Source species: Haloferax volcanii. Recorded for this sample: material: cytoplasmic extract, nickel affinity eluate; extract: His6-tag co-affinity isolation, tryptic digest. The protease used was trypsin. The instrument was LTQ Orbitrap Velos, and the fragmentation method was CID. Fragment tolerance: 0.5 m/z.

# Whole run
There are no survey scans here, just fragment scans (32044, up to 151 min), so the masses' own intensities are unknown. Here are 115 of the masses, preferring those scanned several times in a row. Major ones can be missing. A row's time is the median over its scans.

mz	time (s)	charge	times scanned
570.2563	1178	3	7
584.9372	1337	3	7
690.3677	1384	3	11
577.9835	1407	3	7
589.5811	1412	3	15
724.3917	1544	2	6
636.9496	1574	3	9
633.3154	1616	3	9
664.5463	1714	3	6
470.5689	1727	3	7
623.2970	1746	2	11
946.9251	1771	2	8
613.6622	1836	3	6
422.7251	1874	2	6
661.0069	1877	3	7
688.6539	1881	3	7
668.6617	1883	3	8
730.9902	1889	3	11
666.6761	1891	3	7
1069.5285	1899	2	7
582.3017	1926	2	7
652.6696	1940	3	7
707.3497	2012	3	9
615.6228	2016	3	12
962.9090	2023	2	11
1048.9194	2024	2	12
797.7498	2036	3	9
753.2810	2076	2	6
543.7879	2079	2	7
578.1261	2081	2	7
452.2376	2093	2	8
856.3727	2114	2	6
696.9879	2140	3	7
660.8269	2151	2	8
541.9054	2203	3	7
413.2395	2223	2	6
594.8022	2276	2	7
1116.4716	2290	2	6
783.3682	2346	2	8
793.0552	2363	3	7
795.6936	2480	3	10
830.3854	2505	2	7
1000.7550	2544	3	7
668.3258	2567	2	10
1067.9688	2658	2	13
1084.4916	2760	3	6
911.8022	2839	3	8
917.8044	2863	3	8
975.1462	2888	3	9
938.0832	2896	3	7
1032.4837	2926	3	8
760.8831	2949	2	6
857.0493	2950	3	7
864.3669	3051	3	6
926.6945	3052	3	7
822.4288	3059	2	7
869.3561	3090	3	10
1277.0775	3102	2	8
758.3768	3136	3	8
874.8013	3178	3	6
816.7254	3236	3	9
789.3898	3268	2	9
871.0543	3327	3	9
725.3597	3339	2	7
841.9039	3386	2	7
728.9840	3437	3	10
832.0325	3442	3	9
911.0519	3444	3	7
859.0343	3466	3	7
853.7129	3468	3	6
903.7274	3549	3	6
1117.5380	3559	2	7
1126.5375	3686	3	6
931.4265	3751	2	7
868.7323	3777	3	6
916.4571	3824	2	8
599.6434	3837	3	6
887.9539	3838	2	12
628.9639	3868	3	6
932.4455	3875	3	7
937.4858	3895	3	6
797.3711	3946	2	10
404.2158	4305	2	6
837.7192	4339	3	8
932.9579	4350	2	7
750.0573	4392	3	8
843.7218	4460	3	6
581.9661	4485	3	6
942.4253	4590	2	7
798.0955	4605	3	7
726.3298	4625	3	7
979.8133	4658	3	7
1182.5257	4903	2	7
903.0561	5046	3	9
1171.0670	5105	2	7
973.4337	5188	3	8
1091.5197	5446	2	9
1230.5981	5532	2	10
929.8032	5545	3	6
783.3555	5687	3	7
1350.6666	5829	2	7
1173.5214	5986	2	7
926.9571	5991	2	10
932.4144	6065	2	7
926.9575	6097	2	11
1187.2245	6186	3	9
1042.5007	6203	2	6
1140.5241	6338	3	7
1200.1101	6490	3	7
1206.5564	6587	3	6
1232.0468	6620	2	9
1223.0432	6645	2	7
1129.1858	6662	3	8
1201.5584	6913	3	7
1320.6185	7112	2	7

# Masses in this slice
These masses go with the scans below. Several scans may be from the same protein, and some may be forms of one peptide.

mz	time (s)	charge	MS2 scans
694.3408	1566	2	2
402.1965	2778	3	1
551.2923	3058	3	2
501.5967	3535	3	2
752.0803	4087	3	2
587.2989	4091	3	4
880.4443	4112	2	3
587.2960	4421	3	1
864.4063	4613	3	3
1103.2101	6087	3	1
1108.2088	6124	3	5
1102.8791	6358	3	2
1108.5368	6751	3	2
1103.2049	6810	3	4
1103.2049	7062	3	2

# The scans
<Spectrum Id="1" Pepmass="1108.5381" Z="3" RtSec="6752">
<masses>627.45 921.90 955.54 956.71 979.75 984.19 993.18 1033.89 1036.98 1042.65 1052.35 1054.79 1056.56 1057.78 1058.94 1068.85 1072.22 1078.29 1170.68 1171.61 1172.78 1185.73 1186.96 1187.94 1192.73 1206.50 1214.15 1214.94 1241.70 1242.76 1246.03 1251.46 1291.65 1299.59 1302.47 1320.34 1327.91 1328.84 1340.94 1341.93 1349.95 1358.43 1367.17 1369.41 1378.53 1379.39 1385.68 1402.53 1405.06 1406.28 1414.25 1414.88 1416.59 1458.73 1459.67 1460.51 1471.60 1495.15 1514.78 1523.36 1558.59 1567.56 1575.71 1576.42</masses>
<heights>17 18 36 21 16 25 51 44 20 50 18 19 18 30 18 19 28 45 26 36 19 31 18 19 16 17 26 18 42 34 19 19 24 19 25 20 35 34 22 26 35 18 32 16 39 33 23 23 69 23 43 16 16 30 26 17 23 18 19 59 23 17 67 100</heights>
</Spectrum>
Candidate sequences:
* NGVILATGGLGQVYDHTTN[Deamidated]AVANTGDGVAM[Oxidation]AYR, speculative, 25%
* NGVILATGGLGQVYDHTTNAVAN[Deamidated]TGDGVAM[Oxidation]AYR, speculative, 15%
* NGVILATGGLGQ[Deamidated]VYDHTTNAVANTGDGVAM[Oxidation]AYR, speculative, 15%
Localization is not certain.
From: succinate dehydrogenase (JK351_05205, A0A8T5CNG6), if the peptide is right
What each peak is (top candidate): y(5)+ 627.45, y(9)+ 955.54, y(10)+ 1056.56, y(11)+ 1170.68, y(12)+ 1241.70, y(27)++ 1378.53, y(28)++ 1414.25, b(32)++ 1575.71, b(22)-H2O++ 1068.85, y(25)++ or b(27)++ 1299.59, y(9)+ isotope 956.71, y(12)+ isotope 1242.76

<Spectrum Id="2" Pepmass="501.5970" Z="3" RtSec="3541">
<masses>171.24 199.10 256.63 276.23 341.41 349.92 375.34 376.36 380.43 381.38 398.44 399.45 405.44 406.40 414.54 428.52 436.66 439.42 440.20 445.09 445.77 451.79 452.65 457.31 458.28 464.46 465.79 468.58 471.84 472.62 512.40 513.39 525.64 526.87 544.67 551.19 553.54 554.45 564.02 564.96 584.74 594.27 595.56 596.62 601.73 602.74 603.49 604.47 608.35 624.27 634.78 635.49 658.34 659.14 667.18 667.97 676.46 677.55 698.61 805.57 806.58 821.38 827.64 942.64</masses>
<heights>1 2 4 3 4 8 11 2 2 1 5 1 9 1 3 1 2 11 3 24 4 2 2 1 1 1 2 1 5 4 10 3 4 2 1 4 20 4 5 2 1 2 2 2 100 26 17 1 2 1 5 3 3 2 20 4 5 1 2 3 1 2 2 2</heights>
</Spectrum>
Candidate sequences:
* GIKVYDEWHVTR, firm, 99%
From: succinate dehydrogenase (JK351_05205, A0A8T5CNG6)
What each peak is: y(2)+ 276.23, y(3)+ 375.34, y(4)+ 512.40, y(5)+ 698.61, y(5)++ 349.92, y(6)++ 414.54, y(7)+ 942.64, y(7)++ 471.84, y(8)++ 553.54, y(10)++ 667.18, y(10)+++ 445.09, b(4)+ 398.44, b(6)+ 676.46, b(7)+ 805.57, y(6)-H2O++ 405.44, y(3)+ isotope 376.36, b(4)+ isotope 399.45, y(4)+ isotope 513.39, b(6)+ isotope 677.55, b(7)+ isotope 806.58

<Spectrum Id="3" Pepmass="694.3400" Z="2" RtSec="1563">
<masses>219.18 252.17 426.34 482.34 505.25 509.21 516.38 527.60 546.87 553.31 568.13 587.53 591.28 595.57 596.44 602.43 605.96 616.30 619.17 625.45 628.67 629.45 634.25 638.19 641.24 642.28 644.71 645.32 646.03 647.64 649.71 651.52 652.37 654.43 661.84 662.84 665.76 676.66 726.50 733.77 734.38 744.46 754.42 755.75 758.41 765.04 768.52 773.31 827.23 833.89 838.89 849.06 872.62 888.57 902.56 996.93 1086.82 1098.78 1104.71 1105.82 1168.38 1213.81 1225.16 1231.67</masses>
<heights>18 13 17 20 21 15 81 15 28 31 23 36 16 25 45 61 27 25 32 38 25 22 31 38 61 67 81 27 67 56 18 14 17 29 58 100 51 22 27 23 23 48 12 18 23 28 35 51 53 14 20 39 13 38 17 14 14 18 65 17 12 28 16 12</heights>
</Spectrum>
Candidate sequences:
* LAVSDEEKPEDR, firm, 99%
From: succinate dehydrogenase (JK351_05205, A0A8T5CNG6)
What each peak is: y(4)+ 516.38, y(5)+ 644.71, y(6)+ 773.31, y(7)+ 902.56, y(9)+ 1104.71, y(10)++ 602.43, y(11)++ 638.19, b(7)+ 744.46, b(8)+ 872.62, b(10)+ 1098.78, b(11)+ 1213.81, b(7)-H2O+ 726.50, y(9)+ isotope 1105.82

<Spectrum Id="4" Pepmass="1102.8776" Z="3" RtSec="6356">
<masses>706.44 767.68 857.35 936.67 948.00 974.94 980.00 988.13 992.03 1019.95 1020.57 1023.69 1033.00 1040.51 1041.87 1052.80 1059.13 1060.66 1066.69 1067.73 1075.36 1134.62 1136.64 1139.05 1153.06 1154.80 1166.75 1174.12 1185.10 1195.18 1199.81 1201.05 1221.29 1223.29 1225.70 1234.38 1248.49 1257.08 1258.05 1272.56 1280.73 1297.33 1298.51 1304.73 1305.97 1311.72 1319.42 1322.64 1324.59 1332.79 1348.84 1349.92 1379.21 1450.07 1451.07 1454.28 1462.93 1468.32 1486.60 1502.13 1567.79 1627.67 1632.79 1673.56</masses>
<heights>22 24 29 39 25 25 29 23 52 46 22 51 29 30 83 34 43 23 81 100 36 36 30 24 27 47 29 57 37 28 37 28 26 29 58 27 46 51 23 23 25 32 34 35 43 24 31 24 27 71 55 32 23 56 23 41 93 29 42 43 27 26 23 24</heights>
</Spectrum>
Candidate sequences:
* NGVILATGGLGQVYDHTTNAVANTGDGVAMAYR, good, 90%
From: succinate dehydrogenase (JK351_05205, A0A8T5CNG6)
What each peak is: y(10)+ 1040.51, y(12)+ 1225.70, y(13)+ 1324.59, b(20)++ 992.03, b(21)++ 1041.87, b(24)++ 1185.10, b(28)++ 1348.84, b(30)++ 1450.07

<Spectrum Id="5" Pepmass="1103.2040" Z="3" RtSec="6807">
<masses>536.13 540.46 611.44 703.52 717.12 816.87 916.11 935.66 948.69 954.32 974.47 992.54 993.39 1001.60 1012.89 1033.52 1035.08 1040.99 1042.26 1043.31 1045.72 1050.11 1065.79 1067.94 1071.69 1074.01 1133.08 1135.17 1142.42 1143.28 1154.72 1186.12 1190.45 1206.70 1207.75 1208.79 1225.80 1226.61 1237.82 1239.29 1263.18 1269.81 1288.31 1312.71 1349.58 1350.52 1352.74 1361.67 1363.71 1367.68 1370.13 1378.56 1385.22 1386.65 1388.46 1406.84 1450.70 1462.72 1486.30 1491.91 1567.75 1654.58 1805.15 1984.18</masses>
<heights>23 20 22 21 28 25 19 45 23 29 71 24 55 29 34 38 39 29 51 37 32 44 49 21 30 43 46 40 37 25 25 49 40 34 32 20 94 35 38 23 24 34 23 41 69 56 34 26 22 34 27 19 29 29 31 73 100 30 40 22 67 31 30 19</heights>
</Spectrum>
Candidate sequences:
* NGVILATGGLGQVYDHTTN[Deamidated]AVANTGDGVAMAYR, speculative, 35%
* NGVILATGGLGQ[Deamidated]VYDHTTNAVANTGDGVAMAYR, speculative, 35%
* N[Deamidated]GVILATGGLGQVYDHTTNAVANTGDGVAMAYR, speculative, 10%
Localization is not certain.
From: succinate dehydrogenase (JK351_05205, A0A8T5CNG6), if the peptide is right
What each peak is (top candidate): y(5)+ 611.44, y(11)+ 1154.72, y(12)+ 1225.80, y(23)++ 1206.70, y(24)++ 1263.18, y(29)++ 1462.72, b(20)+ 1984.18, b(20)++ 992.54, b(21)++ 1042.26, b(28)++ 1349.58, b(32)++ 1567.75, y(14)-NH3+ 1378.56, y(27)-H2O++ 1361.67, y(4)+ or a(6)+ 540.46, y(12)+ isotope 1226.61

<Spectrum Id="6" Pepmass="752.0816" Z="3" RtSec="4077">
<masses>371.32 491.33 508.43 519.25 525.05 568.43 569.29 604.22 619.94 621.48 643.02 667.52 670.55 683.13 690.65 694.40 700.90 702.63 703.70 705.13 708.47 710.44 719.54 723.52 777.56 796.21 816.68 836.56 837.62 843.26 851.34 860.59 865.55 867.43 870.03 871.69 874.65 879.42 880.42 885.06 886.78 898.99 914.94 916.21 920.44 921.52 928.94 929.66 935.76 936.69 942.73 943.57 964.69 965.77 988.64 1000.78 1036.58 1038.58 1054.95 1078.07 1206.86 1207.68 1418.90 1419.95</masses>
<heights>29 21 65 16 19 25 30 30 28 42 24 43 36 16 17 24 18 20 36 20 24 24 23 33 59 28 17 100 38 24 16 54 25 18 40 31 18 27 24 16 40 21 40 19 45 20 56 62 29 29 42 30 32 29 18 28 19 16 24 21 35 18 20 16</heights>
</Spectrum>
Candidate sequences:
* AAIAAHEEGADVAIVSKLHPVR, firm, 99%
From: succinate dehydrogenase (JK351_05205, A0A8T5CNG6)
What each peak is: y(3)+ 371.32, y(4)+ 508.43, y(5)+ 621.48, y(7)+ 836.56, y(8)+ 935.76, y(12)++ 667.52, y(15)++ 796.21, y(16)++ 860.59, y(17)++ 928.94, y(17)+++ 619.94, y(18)++ 964.69, y(20)+++ 705.13, b(11)+ 1036.58, b(12)++ 568.43, b(13)+ 1206.86, b(13)++ 604.22, b(15)+ 1418.90, b(19)++ 942.73, y(4)-NH3+ 491.33, y(7)+ isotope 837.62, b(13)+ isotope 1207.68, b(15)+ isotope 1419.95

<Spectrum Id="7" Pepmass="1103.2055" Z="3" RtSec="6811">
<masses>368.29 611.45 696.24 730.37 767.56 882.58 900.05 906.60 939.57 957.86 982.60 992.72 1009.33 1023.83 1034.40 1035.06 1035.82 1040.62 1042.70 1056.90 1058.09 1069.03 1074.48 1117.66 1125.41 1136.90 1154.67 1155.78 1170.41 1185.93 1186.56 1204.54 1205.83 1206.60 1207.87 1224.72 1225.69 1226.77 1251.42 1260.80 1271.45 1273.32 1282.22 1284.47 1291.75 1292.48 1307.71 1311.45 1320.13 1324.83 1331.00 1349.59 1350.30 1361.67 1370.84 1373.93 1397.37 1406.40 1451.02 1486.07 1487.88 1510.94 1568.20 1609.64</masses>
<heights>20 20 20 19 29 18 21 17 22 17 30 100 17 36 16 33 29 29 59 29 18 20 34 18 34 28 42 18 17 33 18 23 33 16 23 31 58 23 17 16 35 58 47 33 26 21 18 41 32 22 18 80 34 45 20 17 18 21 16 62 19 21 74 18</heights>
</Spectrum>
Compared with scan 4, the neutral mass is about 0.98 Da heavier. Shared peaks include that scan's y(10)+, y(12)+ and y(13)+.
Candidate sequences:
* NGVILATGGLGQ[Deamidated]VYDHTTNAVANTGDGVAMAYR, fair, 65%
* NGVILATGGLGQVYDHTTN[Deamidated]AVANTGDGVAMAYR, speculative, 20%
Localization is not certain.
From: succinate dehydrogenase (JK351_05205, A0A8T5CNG6)
What each peak is (top candidate): y(5)+ 611.45, y(7)+ 767.56, y(8)+ 882.58, y(9)+ 939.57, y(10)+ 1040.62, y(11)+ 1154.67, y(12)+ 1225.69, y(13)+ 1324.83, y(19)++ 982.60, y(25)++ 1291.75, y(26)++ 1320.13, y(27)++ 1370.84, y(28)++ 1406.40, b(18)++ 900.05, b(20)++ 992.72, b(26)++ 1271.45, b(28)++ 1349.59, b(31)++ 1486.07, y(13)-NH3+ 1307.71, y(28)-H2O++ 1397.37, y(11)+ isotope 1155.78, y(12)+ isotope 1226.77

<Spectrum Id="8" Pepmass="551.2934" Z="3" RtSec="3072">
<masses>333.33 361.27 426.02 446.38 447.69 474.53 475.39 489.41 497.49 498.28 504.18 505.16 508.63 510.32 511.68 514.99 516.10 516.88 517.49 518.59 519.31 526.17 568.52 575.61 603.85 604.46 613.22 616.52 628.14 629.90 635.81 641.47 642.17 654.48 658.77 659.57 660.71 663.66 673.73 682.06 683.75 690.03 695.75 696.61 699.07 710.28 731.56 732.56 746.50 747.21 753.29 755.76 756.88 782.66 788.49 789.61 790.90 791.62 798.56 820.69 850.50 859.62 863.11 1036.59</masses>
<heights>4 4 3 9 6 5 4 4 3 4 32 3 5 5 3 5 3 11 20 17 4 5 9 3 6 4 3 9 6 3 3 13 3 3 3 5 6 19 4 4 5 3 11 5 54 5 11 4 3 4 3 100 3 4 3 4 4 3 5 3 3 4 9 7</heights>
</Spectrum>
Compared with scan 6, this peptide measures about 602.36 Da lighter. Shared peaks include that scan's b(11)+, b(12)++ and b(13)++. Moved by the same mass, divided by the ion's charge: that scan's y(8)+ to 333.33 (y(3)+ here), y(18)++ to 663.66 (y(13)++ here), y(20)+++ to 504.18 (y(15)+++ here).
Candidate sequences:
* AAIAAHEEGADVAIVSK, firm, 99%
From: succinate dehydrogenase (JK351_05205, A0A8T5CNG6)
What each peak is: y(3)+ 333.33, y(4)+ 446.38, y(5)+ 517.49, y(6)+ 616.52, y(7)+ 731.56, y(9)+ 859.62, y(13)++ 663.66, y(14)++ 699.07, y(15)++ 755.76, y(15)+++ 504.18, b(9)+ 850.50, b(11)+ 1036.59, b(12)++ 568.52, b(13)++ 603.85, y(7)+ isotope 732.56

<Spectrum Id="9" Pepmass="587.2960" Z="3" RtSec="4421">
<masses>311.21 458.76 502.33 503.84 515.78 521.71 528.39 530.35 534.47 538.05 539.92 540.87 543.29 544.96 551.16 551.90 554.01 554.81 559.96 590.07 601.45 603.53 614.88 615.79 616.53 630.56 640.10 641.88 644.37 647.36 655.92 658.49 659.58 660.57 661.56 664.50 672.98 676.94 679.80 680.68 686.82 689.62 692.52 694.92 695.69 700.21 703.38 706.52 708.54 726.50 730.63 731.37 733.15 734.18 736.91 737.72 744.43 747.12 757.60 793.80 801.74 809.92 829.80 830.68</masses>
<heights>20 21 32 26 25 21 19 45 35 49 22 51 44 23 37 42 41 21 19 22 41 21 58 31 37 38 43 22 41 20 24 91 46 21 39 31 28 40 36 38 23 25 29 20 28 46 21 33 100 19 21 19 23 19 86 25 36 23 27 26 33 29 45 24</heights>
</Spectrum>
Candidate sequences:
* M[Oxidation]YEHDVIVVGAGGAGLR, firm, 99%
From: succinate dehydrogenase (JK351_05205, A0A8T5CNG6)
What each peak is: y(6)+ 530.35, y(7)+ 601.45, y(8)+ 658.49, y(9)+ 757.60, b(2)+ 311.21, b(8)++ 502.33, b(9)++ 551.90, b(12)++ 644.37, b(13)++ 672.98, b(14)++ 708.54, b(15)++ 736.91, b(16)++ 793.80, y(8)+ isotope 659.58

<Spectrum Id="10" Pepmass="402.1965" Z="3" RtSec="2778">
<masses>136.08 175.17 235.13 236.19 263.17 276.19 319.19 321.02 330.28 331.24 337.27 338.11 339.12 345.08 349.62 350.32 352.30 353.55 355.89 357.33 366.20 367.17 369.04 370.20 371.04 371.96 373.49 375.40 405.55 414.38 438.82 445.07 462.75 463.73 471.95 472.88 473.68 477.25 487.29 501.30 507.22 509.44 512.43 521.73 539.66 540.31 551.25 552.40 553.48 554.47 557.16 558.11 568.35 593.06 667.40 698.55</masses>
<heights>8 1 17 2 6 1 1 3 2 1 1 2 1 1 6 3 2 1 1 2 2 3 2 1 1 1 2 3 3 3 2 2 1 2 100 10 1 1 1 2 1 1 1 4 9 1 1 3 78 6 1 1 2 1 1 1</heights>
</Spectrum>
Relative to scan 2, this peptide measures about 298.20 Da lighter. Recurring here: scan 2's y(3)+, y(5)++, y(6)++, y(7)++ and y(8)++.
Candidate sequences:
* VYDEWHVTR, firm, 99%
From: succinate dehydrogenase (JK351_05205, A0A8T5CNG6)
What each peak is: y(3)+ 375.40, y(5)++ 349.62, y(6)++ 414.38, y(7)++ 471.95, y(8)++ 553.48, b(2)+ 263.17, y(3)-H2O+ 357.33, b(5)-H2O++ 338.11, a(2)+ 235.13, imm(Y) 136.08

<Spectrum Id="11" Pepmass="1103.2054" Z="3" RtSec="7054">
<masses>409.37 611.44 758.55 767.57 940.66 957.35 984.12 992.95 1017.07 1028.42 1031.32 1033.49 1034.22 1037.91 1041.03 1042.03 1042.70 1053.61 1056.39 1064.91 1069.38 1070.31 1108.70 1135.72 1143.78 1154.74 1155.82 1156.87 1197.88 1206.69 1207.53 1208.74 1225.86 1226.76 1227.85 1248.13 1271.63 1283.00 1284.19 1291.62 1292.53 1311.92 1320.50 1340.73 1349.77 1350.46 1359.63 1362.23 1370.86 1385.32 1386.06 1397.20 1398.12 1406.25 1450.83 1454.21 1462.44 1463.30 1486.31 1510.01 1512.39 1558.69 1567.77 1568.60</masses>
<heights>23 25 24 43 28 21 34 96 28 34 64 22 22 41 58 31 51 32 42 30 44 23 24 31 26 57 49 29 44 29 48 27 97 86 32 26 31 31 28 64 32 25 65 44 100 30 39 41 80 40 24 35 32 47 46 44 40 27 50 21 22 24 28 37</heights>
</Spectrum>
Candidate sequences:
* NGVILATGGLGQVYDHTTN[Deamidated]AVANTGDGVAMAYR, tentative, 50%
* NGVILATGGLGQ[Deamidated]VYDHTTNAVANTGDGVAMAYR, speculative, 25%
Localization is not certain.
From: succinate dehydrogenase (JK351_05205, A0A8T5CNG6), if the peptide is right
What each peak is (top candidate): y(3)+ 409.37, y(5)+ 611.44, y(7)+ 767.57, y(11)+ 1154.74, y(12)+ 1225.86, y(20)++ 1064.91, y(23)++ 1206.69, y(25)++ 1291.62, y(26)++ 1320.50, y(27)++ 1370.86, y(28)++ 1406.25, b(19)++ 957.35, b(20)++ 992.95, b(32)-H2O++ 1558.69, y(11)+ isotope 1155.82, y(12)+ isotope 1226.76

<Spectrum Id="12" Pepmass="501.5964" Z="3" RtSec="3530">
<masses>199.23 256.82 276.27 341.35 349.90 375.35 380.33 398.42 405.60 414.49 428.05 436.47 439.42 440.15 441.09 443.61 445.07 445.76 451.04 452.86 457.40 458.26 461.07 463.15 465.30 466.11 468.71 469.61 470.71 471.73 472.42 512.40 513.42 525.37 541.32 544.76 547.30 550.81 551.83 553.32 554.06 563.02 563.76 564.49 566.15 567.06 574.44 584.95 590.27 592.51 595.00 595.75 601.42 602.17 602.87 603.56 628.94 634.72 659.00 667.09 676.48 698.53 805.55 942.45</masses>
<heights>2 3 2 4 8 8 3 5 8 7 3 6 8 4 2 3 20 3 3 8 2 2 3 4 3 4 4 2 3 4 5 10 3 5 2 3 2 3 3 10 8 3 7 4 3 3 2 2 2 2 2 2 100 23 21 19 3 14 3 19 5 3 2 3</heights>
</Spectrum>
Same precursor as scan 2 and at about the same time. Recurring here: that scan's y(4)+, y(5)+, y(5)++, y(6)++, y(7)+, y(8)++, y(10)++ and y(10)+++.
Candidate sequences:
* GIKVYDEWHVTR, firm, 99%
From: succinate dehydrogenase (JK351_05205, A0A8T5CNG6)
What each peak is: y(2)+ 276.27, y(3)+ 375.35, y(4)+ 512.40, y(5)+ 698.53, y(5)++ 349.90, y(6)++ 414.49, y(7)+ 942.45, y(8)++ 553.32, y(9)++ 602.87, y(10)++ 667.09, y(10)+++ 445.07, b(4)+ 398.42, b(6)+ 676.48, b(7)+ 805.55, y(6)-H2O++ or y(6)-NH3++ 405.60, y(4)+ isotope 513.42

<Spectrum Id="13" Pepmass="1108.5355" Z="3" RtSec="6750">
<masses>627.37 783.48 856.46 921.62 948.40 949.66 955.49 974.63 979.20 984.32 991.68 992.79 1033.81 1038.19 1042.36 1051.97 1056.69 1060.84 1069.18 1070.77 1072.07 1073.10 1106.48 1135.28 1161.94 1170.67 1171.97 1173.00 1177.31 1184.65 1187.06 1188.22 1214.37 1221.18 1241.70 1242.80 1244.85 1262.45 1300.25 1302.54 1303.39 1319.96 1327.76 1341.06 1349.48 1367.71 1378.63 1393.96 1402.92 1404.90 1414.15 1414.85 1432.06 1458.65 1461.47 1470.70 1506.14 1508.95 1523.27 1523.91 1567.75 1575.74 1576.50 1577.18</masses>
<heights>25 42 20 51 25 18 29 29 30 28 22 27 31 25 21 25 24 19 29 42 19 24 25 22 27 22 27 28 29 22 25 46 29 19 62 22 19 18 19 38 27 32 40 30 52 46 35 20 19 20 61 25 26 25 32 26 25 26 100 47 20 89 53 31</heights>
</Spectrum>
Candidate sequences:
* NGVILATGGLGQVYDHTTN[Deamidated]AVANTGDGVAM[Oxidation]AYR, tentative, 40%
* NGVILATGGLGQ[Deamidated]VYDHTTNAVANTGDGVAM[Oxidation]AYR, tentative, 40%
Localization is not certain.
From: succinate dehydrogenase (JK351_05205, A0A8T5CNG6), if the peptide is right
What each peak is (top candidate): y(5)+ 627.37, y(9)+ 955.49, y(10)+ 1056.69, y(11)+ 1170.67, y(12)+ 1241.70, y(27)++ 1378.63, y(28)++ 1414.15, y(29)++ 1470.70, y(31)++ 1577.18, y(32)+++ 1070.77, b(20)++ 992.79, b(21)++ 1042.36, b(28)++ 1349.48, b(32)++ 1575.74, y(7)+ or b(9)+ 783.48, y(12)+ isotope 1242.80

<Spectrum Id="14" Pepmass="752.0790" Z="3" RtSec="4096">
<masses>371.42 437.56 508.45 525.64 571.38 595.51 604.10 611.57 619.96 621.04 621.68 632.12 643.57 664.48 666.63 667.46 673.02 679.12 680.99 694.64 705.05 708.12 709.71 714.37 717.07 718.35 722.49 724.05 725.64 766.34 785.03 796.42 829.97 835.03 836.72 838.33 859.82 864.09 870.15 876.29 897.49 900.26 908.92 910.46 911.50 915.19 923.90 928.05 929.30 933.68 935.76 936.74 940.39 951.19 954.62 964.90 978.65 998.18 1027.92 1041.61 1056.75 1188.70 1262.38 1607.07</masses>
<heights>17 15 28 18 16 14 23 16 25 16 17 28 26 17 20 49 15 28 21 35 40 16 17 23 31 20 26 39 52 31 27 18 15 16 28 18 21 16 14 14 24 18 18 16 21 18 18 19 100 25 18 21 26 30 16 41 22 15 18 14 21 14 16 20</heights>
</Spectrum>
Same precursor as scan 6 and at about the same time. The peaks in common include scan 6's y(7)+, y(8)+, y(12)++, y(15)++, y(17)++, y(17)+++, y(18)++ and y(20)+++.
Candidate sequences:
* AAIAAHEEGADVAIVSKLHPVR, firm, 99%
From: succinate dehydrogenase (JK351_05205, A0A8T5CNG6)
What each peak is: y(3)+ 371.42, y(4)+ 508.45, y(7)+ 836.72, y(8)+ 935.76, y(12)++ 667.46, y(15)++ 796.42, y(17)++ 929.30, y(17)+++ 619.96, y(18)++ 964.90, y(18)+++ 643.57, y(20)++ 1056.75, y(20)+++ 705.05, b(7)+ 664.48, b(13)++ 604.10, b(19)-H2O++ 933.68

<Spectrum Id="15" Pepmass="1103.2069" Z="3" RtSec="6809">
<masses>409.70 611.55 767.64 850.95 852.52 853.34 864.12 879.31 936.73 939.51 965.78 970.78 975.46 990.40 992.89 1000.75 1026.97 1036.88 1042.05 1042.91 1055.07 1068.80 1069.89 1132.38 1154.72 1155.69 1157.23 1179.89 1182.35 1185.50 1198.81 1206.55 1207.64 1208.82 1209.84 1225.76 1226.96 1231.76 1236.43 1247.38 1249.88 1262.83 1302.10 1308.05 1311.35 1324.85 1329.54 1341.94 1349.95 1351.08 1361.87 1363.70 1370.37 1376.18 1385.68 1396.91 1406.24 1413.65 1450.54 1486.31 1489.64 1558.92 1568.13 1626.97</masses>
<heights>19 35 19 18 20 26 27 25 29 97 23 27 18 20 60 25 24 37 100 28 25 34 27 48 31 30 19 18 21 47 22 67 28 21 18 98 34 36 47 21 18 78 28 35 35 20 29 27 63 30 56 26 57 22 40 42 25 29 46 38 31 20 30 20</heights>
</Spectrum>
Candidate sequences:
* NGVILATGGLGQVYDHTTN[Deamidated]AVANTGDGVAMAYR, speculative, 25%
* NGVILATGGLGQ[Deamidated]VYDHTTNAVANTGDGVAMAYR, speculative, 20%
* N[Deamidated]GVILATGGLGQVYDHTTNAVANTGDGVAMAYR, speculative, 10%
Localization is not certain.
From: succinate dehydrogenase (JK351_05205, A0A8T5CNG6), if the peptide is right
What each peak is (top candidate): y(5)+ 611.55, y(7)+ 767.64, y(9)+ 939.51, y(11)+ 1154.72, y(12)+ 1225.76, y(13)+ 1324.85, y(23)++ 1206.55, y(28)++ 1406.24, b(20)++ 992.89, b(21)++ 1042.05, b(24)++ 1185.50, b(30)++ 1450.54, b(11)-NH3+ 936.73, b(22)-H2O++ 1068.80

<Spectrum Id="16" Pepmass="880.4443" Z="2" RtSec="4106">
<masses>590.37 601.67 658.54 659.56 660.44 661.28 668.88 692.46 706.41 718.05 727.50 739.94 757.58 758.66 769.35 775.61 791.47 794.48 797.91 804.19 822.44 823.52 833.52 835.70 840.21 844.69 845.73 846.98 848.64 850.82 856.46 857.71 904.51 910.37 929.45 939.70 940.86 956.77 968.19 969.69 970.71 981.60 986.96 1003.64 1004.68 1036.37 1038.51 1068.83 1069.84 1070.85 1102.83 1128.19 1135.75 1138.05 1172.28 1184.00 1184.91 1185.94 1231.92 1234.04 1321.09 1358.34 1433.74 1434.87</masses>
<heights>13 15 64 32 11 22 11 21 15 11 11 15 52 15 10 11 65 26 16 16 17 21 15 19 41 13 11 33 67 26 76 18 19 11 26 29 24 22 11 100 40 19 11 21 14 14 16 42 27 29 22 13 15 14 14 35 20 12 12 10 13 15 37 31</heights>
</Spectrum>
Candidate sequences:
* M[Oxidation]YEHDVIVVGAGGAGLR, firm, 99%
From: succinate dehydrogenase (JK351_05205, A0A8T5CNG6)
What each peak is: y(8)+ 658.54, y(9)+ 757.58, y(10)+ 856.46, y(11)+ 969.69, y(12)+ 1068.83, y(13)+ 1184.00, b(5)+ 692.46, b(6)+ 791.47, b(7)+ 904.51, b(8)+ 1003.64, y(8)+ isotope 659.56, y(9)+ isotope 758.66, y(11)+ isotope 970.71, b(8)+ isotope 1004.68, y(12)+ isotope 1069.84, y(13)+ isotope 1184.91

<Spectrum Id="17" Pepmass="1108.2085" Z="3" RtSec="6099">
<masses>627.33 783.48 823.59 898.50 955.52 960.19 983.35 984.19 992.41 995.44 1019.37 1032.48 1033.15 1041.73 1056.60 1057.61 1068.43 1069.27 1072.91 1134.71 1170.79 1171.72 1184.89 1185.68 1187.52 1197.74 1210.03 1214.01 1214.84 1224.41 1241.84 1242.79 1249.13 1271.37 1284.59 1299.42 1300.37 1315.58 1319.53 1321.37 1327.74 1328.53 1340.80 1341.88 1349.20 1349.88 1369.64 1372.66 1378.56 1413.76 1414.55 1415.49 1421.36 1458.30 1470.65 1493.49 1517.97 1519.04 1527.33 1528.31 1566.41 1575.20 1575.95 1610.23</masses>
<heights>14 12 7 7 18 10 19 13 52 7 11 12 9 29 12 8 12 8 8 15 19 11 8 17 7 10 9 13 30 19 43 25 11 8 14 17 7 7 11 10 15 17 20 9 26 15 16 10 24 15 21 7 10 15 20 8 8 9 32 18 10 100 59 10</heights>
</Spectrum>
Relative to scan 4, this peptide measures about 15.99 Da heavier. Recurring here: that scan's b(20)++, b(21)++ and b(24)++. Moved by the same mass: scan 4's y(10)+ to 1056.60, y(12)+ to 1241.84, y(13)+ to 1340.80.
Candidate sequences:
* NGVILATGGLGQVYDHTTNAVANTGDGVAM[Oxidation]AYR, firm, 99%
From: succinate dehydrogenase (JK351_05205, A0A8T5CNG6)
What each peak is: y(5)+ 627.33, y(8)+ 898.50, y(9)+ 955.52, y(10)+ 1056.60, y(11)+ 1170.79, y(12)+ 1241.84, y(13)+ 1340.80, y(22)++ 1185.68, y(26)++ 1327.74, y(27)++ 1378.56, y(28)++ 1413.76, y(29)++ 1470.65, y(31)++ 1575.95, b(20)++ 992.41, b(21)++ 1041.73, b(24)++ 1184.89, b(31)++ 1493.49, b(32)++ 1575.20, b(20)-H2O++ 983.35, b(22)-H2O++ 1068.43, y(7)+ or b(9)+ 783.48, y(25)++ or b(27)++ 1299.42, y(10)+ isotope 1057.61, y(11)+ isotope 1171.72, y(12)+ isotope 1242.79, y(13)+ isotope 1341.88

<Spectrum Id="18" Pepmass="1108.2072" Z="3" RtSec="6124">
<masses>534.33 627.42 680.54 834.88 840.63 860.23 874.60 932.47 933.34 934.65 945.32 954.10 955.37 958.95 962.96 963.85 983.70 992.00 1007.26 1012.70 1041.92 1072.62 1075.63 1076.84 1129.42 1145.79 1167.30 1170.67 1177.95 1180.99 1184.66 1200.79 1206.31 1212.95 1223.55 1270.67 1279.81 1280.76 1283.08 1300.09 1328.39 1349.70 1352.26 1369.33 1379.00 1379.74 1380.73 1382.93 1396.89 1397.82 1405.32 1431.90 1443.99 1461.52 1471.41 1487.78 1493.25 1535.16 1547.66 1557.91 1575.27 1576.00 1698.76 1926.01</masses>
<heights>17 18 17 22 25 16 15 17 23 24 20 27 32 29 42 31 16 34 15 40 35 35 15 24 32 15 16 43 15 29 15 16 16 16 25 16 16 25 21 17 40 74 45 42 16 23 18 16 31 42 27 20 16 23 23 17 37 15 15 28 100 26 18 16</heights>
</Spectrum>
The same precursor as scan 17 and at about the same time. Shared peaks include that scan's b(20)++, b(21)++, b(24)++, b(31)++, y(5)+, y(9)+ and y(11)+.
Candidate sequences:
* NGVILATGGLGQVYDHTTNAVANTGDGVAM[Oxidation]AYR, good, 90%
From: succinate dehydrogenase (JK351_05205, A0A8T5CNG6)
What each peak is: y(5)+ 627.42, y(9)+ 955.37, y(11)+ 1170.67, y(18)++ 933.34, b(20)++ 992.00, b(21)++ 1041.92, b(24)++ 1184.66, b(31)++ 1493.25, y(29)-H2O++ 1461.52, y(24)++ or b(26)++ 1270.67

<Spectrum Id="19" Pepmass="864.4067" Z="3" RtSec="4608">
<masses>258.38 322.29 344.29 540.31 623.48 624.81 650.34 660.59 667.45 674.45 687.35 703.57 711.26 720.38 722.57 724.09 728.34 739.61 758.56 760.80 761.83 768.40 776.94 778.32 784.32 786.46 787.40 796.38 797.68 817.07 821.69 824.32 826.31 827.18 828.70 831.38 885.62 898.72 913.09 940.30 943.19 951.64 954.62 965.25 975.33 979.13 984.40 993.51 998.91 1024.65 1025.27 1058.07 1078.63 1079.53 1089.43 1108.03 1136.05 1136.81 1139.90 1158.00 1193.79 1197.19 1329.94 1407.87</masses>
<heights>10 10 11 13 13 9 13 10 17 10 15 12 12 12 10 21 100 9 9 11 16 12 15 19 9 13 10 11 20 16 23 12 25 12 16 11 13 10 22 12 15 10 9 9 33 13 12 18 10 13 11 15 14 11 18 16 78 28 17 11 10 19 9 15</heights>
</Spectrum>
Candidate sequences:
* AELTEVNEGRGIEDEYVHLDM[Oxidation]R, firm, 99%
From: succinate dehydrogenase (JK351_05205, A0A8T5CNG6)
What each peak is: y(2)+ 322.29, y(5)+ 687.35, y(5)++ 344.29, y(6)+ 786.46, y(8)+ 1078.63, y(16)++ 975.33, y(17)++ 1024.65, y(18)++ 1089.43, y(19)++ 1139.90, y(6)-H2O+ 768.40, y(8)+ isotope 1079.53

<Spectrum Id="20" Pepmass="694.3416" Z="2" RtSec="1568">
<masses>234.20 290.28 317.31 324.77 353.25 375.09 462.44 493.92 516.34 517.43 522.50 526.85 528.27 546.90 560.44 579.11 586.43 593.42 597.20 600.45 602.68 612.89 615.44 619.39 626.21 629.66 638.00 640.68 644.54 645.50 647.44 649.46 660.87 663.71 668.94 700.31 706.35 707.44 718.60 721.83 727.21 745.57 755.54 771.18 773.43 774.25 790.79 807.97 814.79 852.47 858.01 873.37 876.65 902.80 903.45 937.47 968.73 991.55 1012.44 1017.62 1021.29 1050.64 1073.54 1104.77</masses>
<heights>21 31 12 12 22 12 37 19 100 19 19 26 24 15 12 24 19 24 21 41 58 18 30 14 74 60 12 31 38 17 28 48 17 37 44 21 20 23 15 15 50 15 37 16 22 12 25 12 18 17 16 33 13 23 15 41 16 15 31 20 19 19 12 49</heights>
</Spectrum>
Same precursor as scan 3 and at about the same time. Recurring here: that scan's y(4)+, y(5)+, y(6)+, y(9)+, y(10)++ and y(11)++.
Candidate sequences:
* LAVSDEEKPEDR, firm, 99%
From: succinate dehydrogenase (JK351_05205, A0A8T5CNG6)
What each peak is: y(2)+ 290.28, y(4)+ 516.34, y(5)+ 644.54, y(6)+ 773.43, y(8)+ 1017.62, y(9)+ 1104.77, y(10)++ 602.68, y(11)++ 638.00, b(6)+ 615.44, b(4)-H2O+ 353.25, y(4)+ isotope 517.43, y(5)+ isotope 645.50, y(6)+ isotope 774.25

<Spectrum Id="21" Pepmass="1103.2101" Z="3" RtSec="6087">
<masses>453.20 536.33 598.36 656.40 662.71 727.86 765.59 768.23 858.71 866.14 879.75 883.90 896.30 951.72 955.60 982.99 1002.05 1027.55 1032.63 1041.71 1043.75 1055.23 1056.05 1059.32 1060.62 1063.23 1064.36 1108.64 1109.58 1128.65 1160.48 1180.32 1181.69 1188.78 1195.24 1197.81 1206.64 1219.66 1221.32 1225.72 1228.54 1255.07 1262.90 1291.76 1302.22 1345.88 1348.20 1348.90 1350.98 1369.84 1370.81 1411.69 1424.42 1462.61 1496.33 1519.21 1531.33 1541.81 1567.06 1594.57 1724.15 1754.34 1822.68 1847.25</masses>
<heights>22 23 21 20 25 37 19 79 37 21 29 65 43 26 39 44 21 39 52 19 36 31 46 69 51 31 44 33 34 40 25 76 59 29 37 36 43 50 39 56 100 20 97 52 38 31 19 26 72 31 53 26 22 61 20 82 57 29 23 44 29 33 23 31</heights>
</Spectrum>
Candidate sequences:
* NGVILATGGLGQVYDHTTN[Deamidated]AVANTGDGVAMAYR, fair, 70%
* NGVILATGGLGQ[Deamidated]VYDHTTNAVANTGDGVAMAYR, speculative, 5%
* NGVILATGGLGQVYDHTTNAVAN[Deamidated]TGDGVAMAYR, speculative, 5%
Localization is not certain.
From: succinate dehydrogenase (JK351_05205, A0A8T5CNG6), if the peptide is right
What each peak is (top candidate): y(13)++ 662.71, y(19)++ 982.99, y(20)++ 1064.36, y(23)++ 1206.64, y(24)++ 1262.90, y(25)++ 1291.76, y(27)++ 1370.81, y(29)++ 1462.61, y(30)++ 1519.21, b(10)+ 896.30, b(13)+ 1180.32, b(21)++ 1041.71, b(28)++ 1348.90, b(32)++ 1567.06

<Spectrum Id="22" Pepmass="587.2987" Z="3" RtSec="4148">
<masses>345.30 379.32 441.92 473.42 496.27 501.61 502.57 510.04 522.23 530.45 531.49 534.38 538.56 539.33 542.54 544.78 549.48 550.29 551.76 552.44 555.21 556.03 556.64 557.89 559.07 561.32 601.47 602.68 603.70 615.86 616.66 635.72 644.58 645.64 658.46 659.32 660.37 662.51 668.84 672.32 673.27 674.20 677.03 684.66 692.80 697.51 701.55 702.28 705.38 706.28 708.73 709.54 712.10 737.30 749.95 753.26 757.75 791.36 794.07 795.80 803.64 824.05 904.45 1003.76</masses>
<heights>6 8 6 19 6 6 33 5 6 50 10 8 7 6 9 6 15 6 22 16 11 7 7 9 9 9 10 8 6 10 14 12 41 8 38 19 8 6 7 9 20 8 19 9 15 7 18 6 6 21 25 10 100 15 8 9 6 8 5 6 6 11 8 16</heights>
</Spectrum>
Same neutral mass as scan 16, in a different charge state. Recurring here: that scan's b(6)+, b(7)+, b(8)+ and y(8)+.
Candidate sequences:
* M[Oxidation]YEHDVIVVGAGGAGLR, firm, 98%
From: succinate dehydrogenase (JK351_05205, A0A8T5CNG6)
What each peak is: y(3)+ 345.30, y(5)+ 473.42, y(6)+ 530.45, y(7)+ 601.47, y(8)+ 658.46, y(9)++ 379.32, b(6)+ 791.36, b(7)+ 904.45, b(8)+ 1003.76, b(8)++ 502.57, b(9)++ 551.76, b(11)++ 615.86, b(12)++ 644.58, b(13)++ 673.27, b(14)++ 708.73, b(15)++ 737.30, y(6)+ isotope 531.49, y(8)+ isotope 659.32

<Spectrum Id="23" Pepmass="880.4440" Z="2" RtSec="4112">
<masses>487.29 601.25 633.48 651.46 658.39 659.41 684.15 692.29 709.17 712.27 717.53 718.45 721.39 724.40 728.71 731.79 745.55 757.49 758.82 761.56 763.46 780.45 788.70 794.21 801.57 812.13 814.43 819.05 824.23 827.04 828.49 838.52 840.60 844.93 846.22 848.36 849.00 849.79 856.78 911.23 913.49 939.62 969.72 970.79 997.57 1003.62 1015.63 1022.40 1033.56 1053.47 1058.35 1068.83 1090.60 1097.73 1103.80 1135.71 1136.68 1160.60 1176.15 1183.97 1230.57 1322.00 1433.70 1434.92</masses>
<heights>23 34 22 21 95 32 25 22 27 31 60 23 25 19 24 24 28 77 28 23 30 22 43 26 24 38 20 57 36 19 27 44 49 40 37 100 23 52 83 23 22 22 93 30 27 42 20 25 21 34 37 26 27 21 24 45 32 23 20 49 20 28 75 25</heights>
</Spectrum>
The same precursor as scan 16 and at about the same time. Recurring here: that scan's b(5)+, b(8)+, y(8)+, y(9)+, y(10)+, y(11)+, y(12)+ and y(13)+.
Candidate sequences:
* M[Oxidation]YEHDVIVVGAGGAGLR, firm, 99%
From: succinate dehydrogenase (JK351_05205, A0A8T5CNG6)
What each peak is: y(7)+ 601.25, y(8)+ 658.39, y(9)+ 757.49, y(10)+ 856.78, y(11)+ 969.72, y(12)+ 1068.83, y(13)+ 1183.97, b(5)+ 692.29, b(8)+ 1003.62, b(11)+ 1230.57, a(6)+ 763.46, y(8)+ isotope 659.41, y(11)+ isotope 970.79

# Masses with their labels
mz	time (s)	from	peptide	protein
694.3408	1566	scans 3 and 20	LAVSDEEKPEDR	succinate dehydrogenase (A0A8T5CNG6)
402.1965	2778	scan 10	VYDEWHVTR	succinate dehydrogenase (A0A8T5CNG6)
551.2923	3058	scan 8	AAIAAHEEGADVAIVSK	succinate dehydrogenase (A0A8T5CNG6)
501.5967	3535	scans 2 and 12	GIKVYDEWHVTR	succinate dehydrogenase (A0A8T5CNG6)
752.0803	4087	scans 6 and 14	AAIAAHEEGADVAIVSKLHPVR	succinate dehydrogenase (A0A8T5CNG6)
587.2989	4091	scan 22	M[Oxidation]YEHDVIVVGAGGAGLR	succinate dehydrogenase (A0A8T5CNG6)
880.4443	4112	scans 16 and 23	M[Oxidation]YEHDVIVVGAGGAGLR	succinate dehydrogenase (A0A8T5CNG6)
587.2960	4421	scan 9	M[Oxidation]YEHDVIVVGAGGAGLR	succinate dehydrogenase (A0A8T5CNG6)
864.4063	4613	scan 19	AELTEVNEGRGIEDEYVHLDM[Oxidation]R	succinate dehydrogenase (A0A8T5CNG6)
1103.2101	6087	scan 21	NGVILATGGLGQVYDHTTN[Deamidated]AVANTGDGVAMAYR (uncertain)	succinate dehydrogenase (A0A8T5CNG6), if the peptide is right
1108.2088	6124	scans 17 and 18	NGVILATGGLGQVYDHTTNAVANTGDGVAM[Oxidation]AYR	succinate dehydrogenase (A0A8T5CNG6)
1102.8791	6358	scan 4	NGVILATGGLGQVYDHTTNAVANTGDGVAMAYR	succinate dehydrogenase (A0A8T5CNG6)
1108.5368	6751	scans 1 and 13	NGVILATGGLGQVYDHTTN[Deamidated]AVANTGDGVAM[Oxidation]AYR (only a guess)	succinate dehydrogenase (A0A8T5CNG6), if the peptide is right
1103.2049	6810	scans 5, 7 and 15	NGVILATGGLGQ[Deamidated]VYDHTTNAVANTGDGVAMAYR (site uncertain)	succinate dehydrogenase (A0A8T5CNG6)
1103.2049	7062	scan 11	NGVILATGGLGQVYDHTTN[Deamidated]AVANTGDGVAMAYR (uncertain)	succinate dehydrogenase (A0A8T5CNG6), if the peptide is right

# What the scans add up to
- Scans 2, 3, 4, 6, 7, 8, 9, 10, 12, 14, 16, 17, 18, 19, 20, 22 and 23: 8 peptides of succinate dehydrogenase (JK351_05205, A0A8T5CNG6). These scans cover residues 1-39, 144-167, 189-221 and 287-308 of its 615 residues. Scans 1, 5, 11, 13, 15 and 21 may belong here too.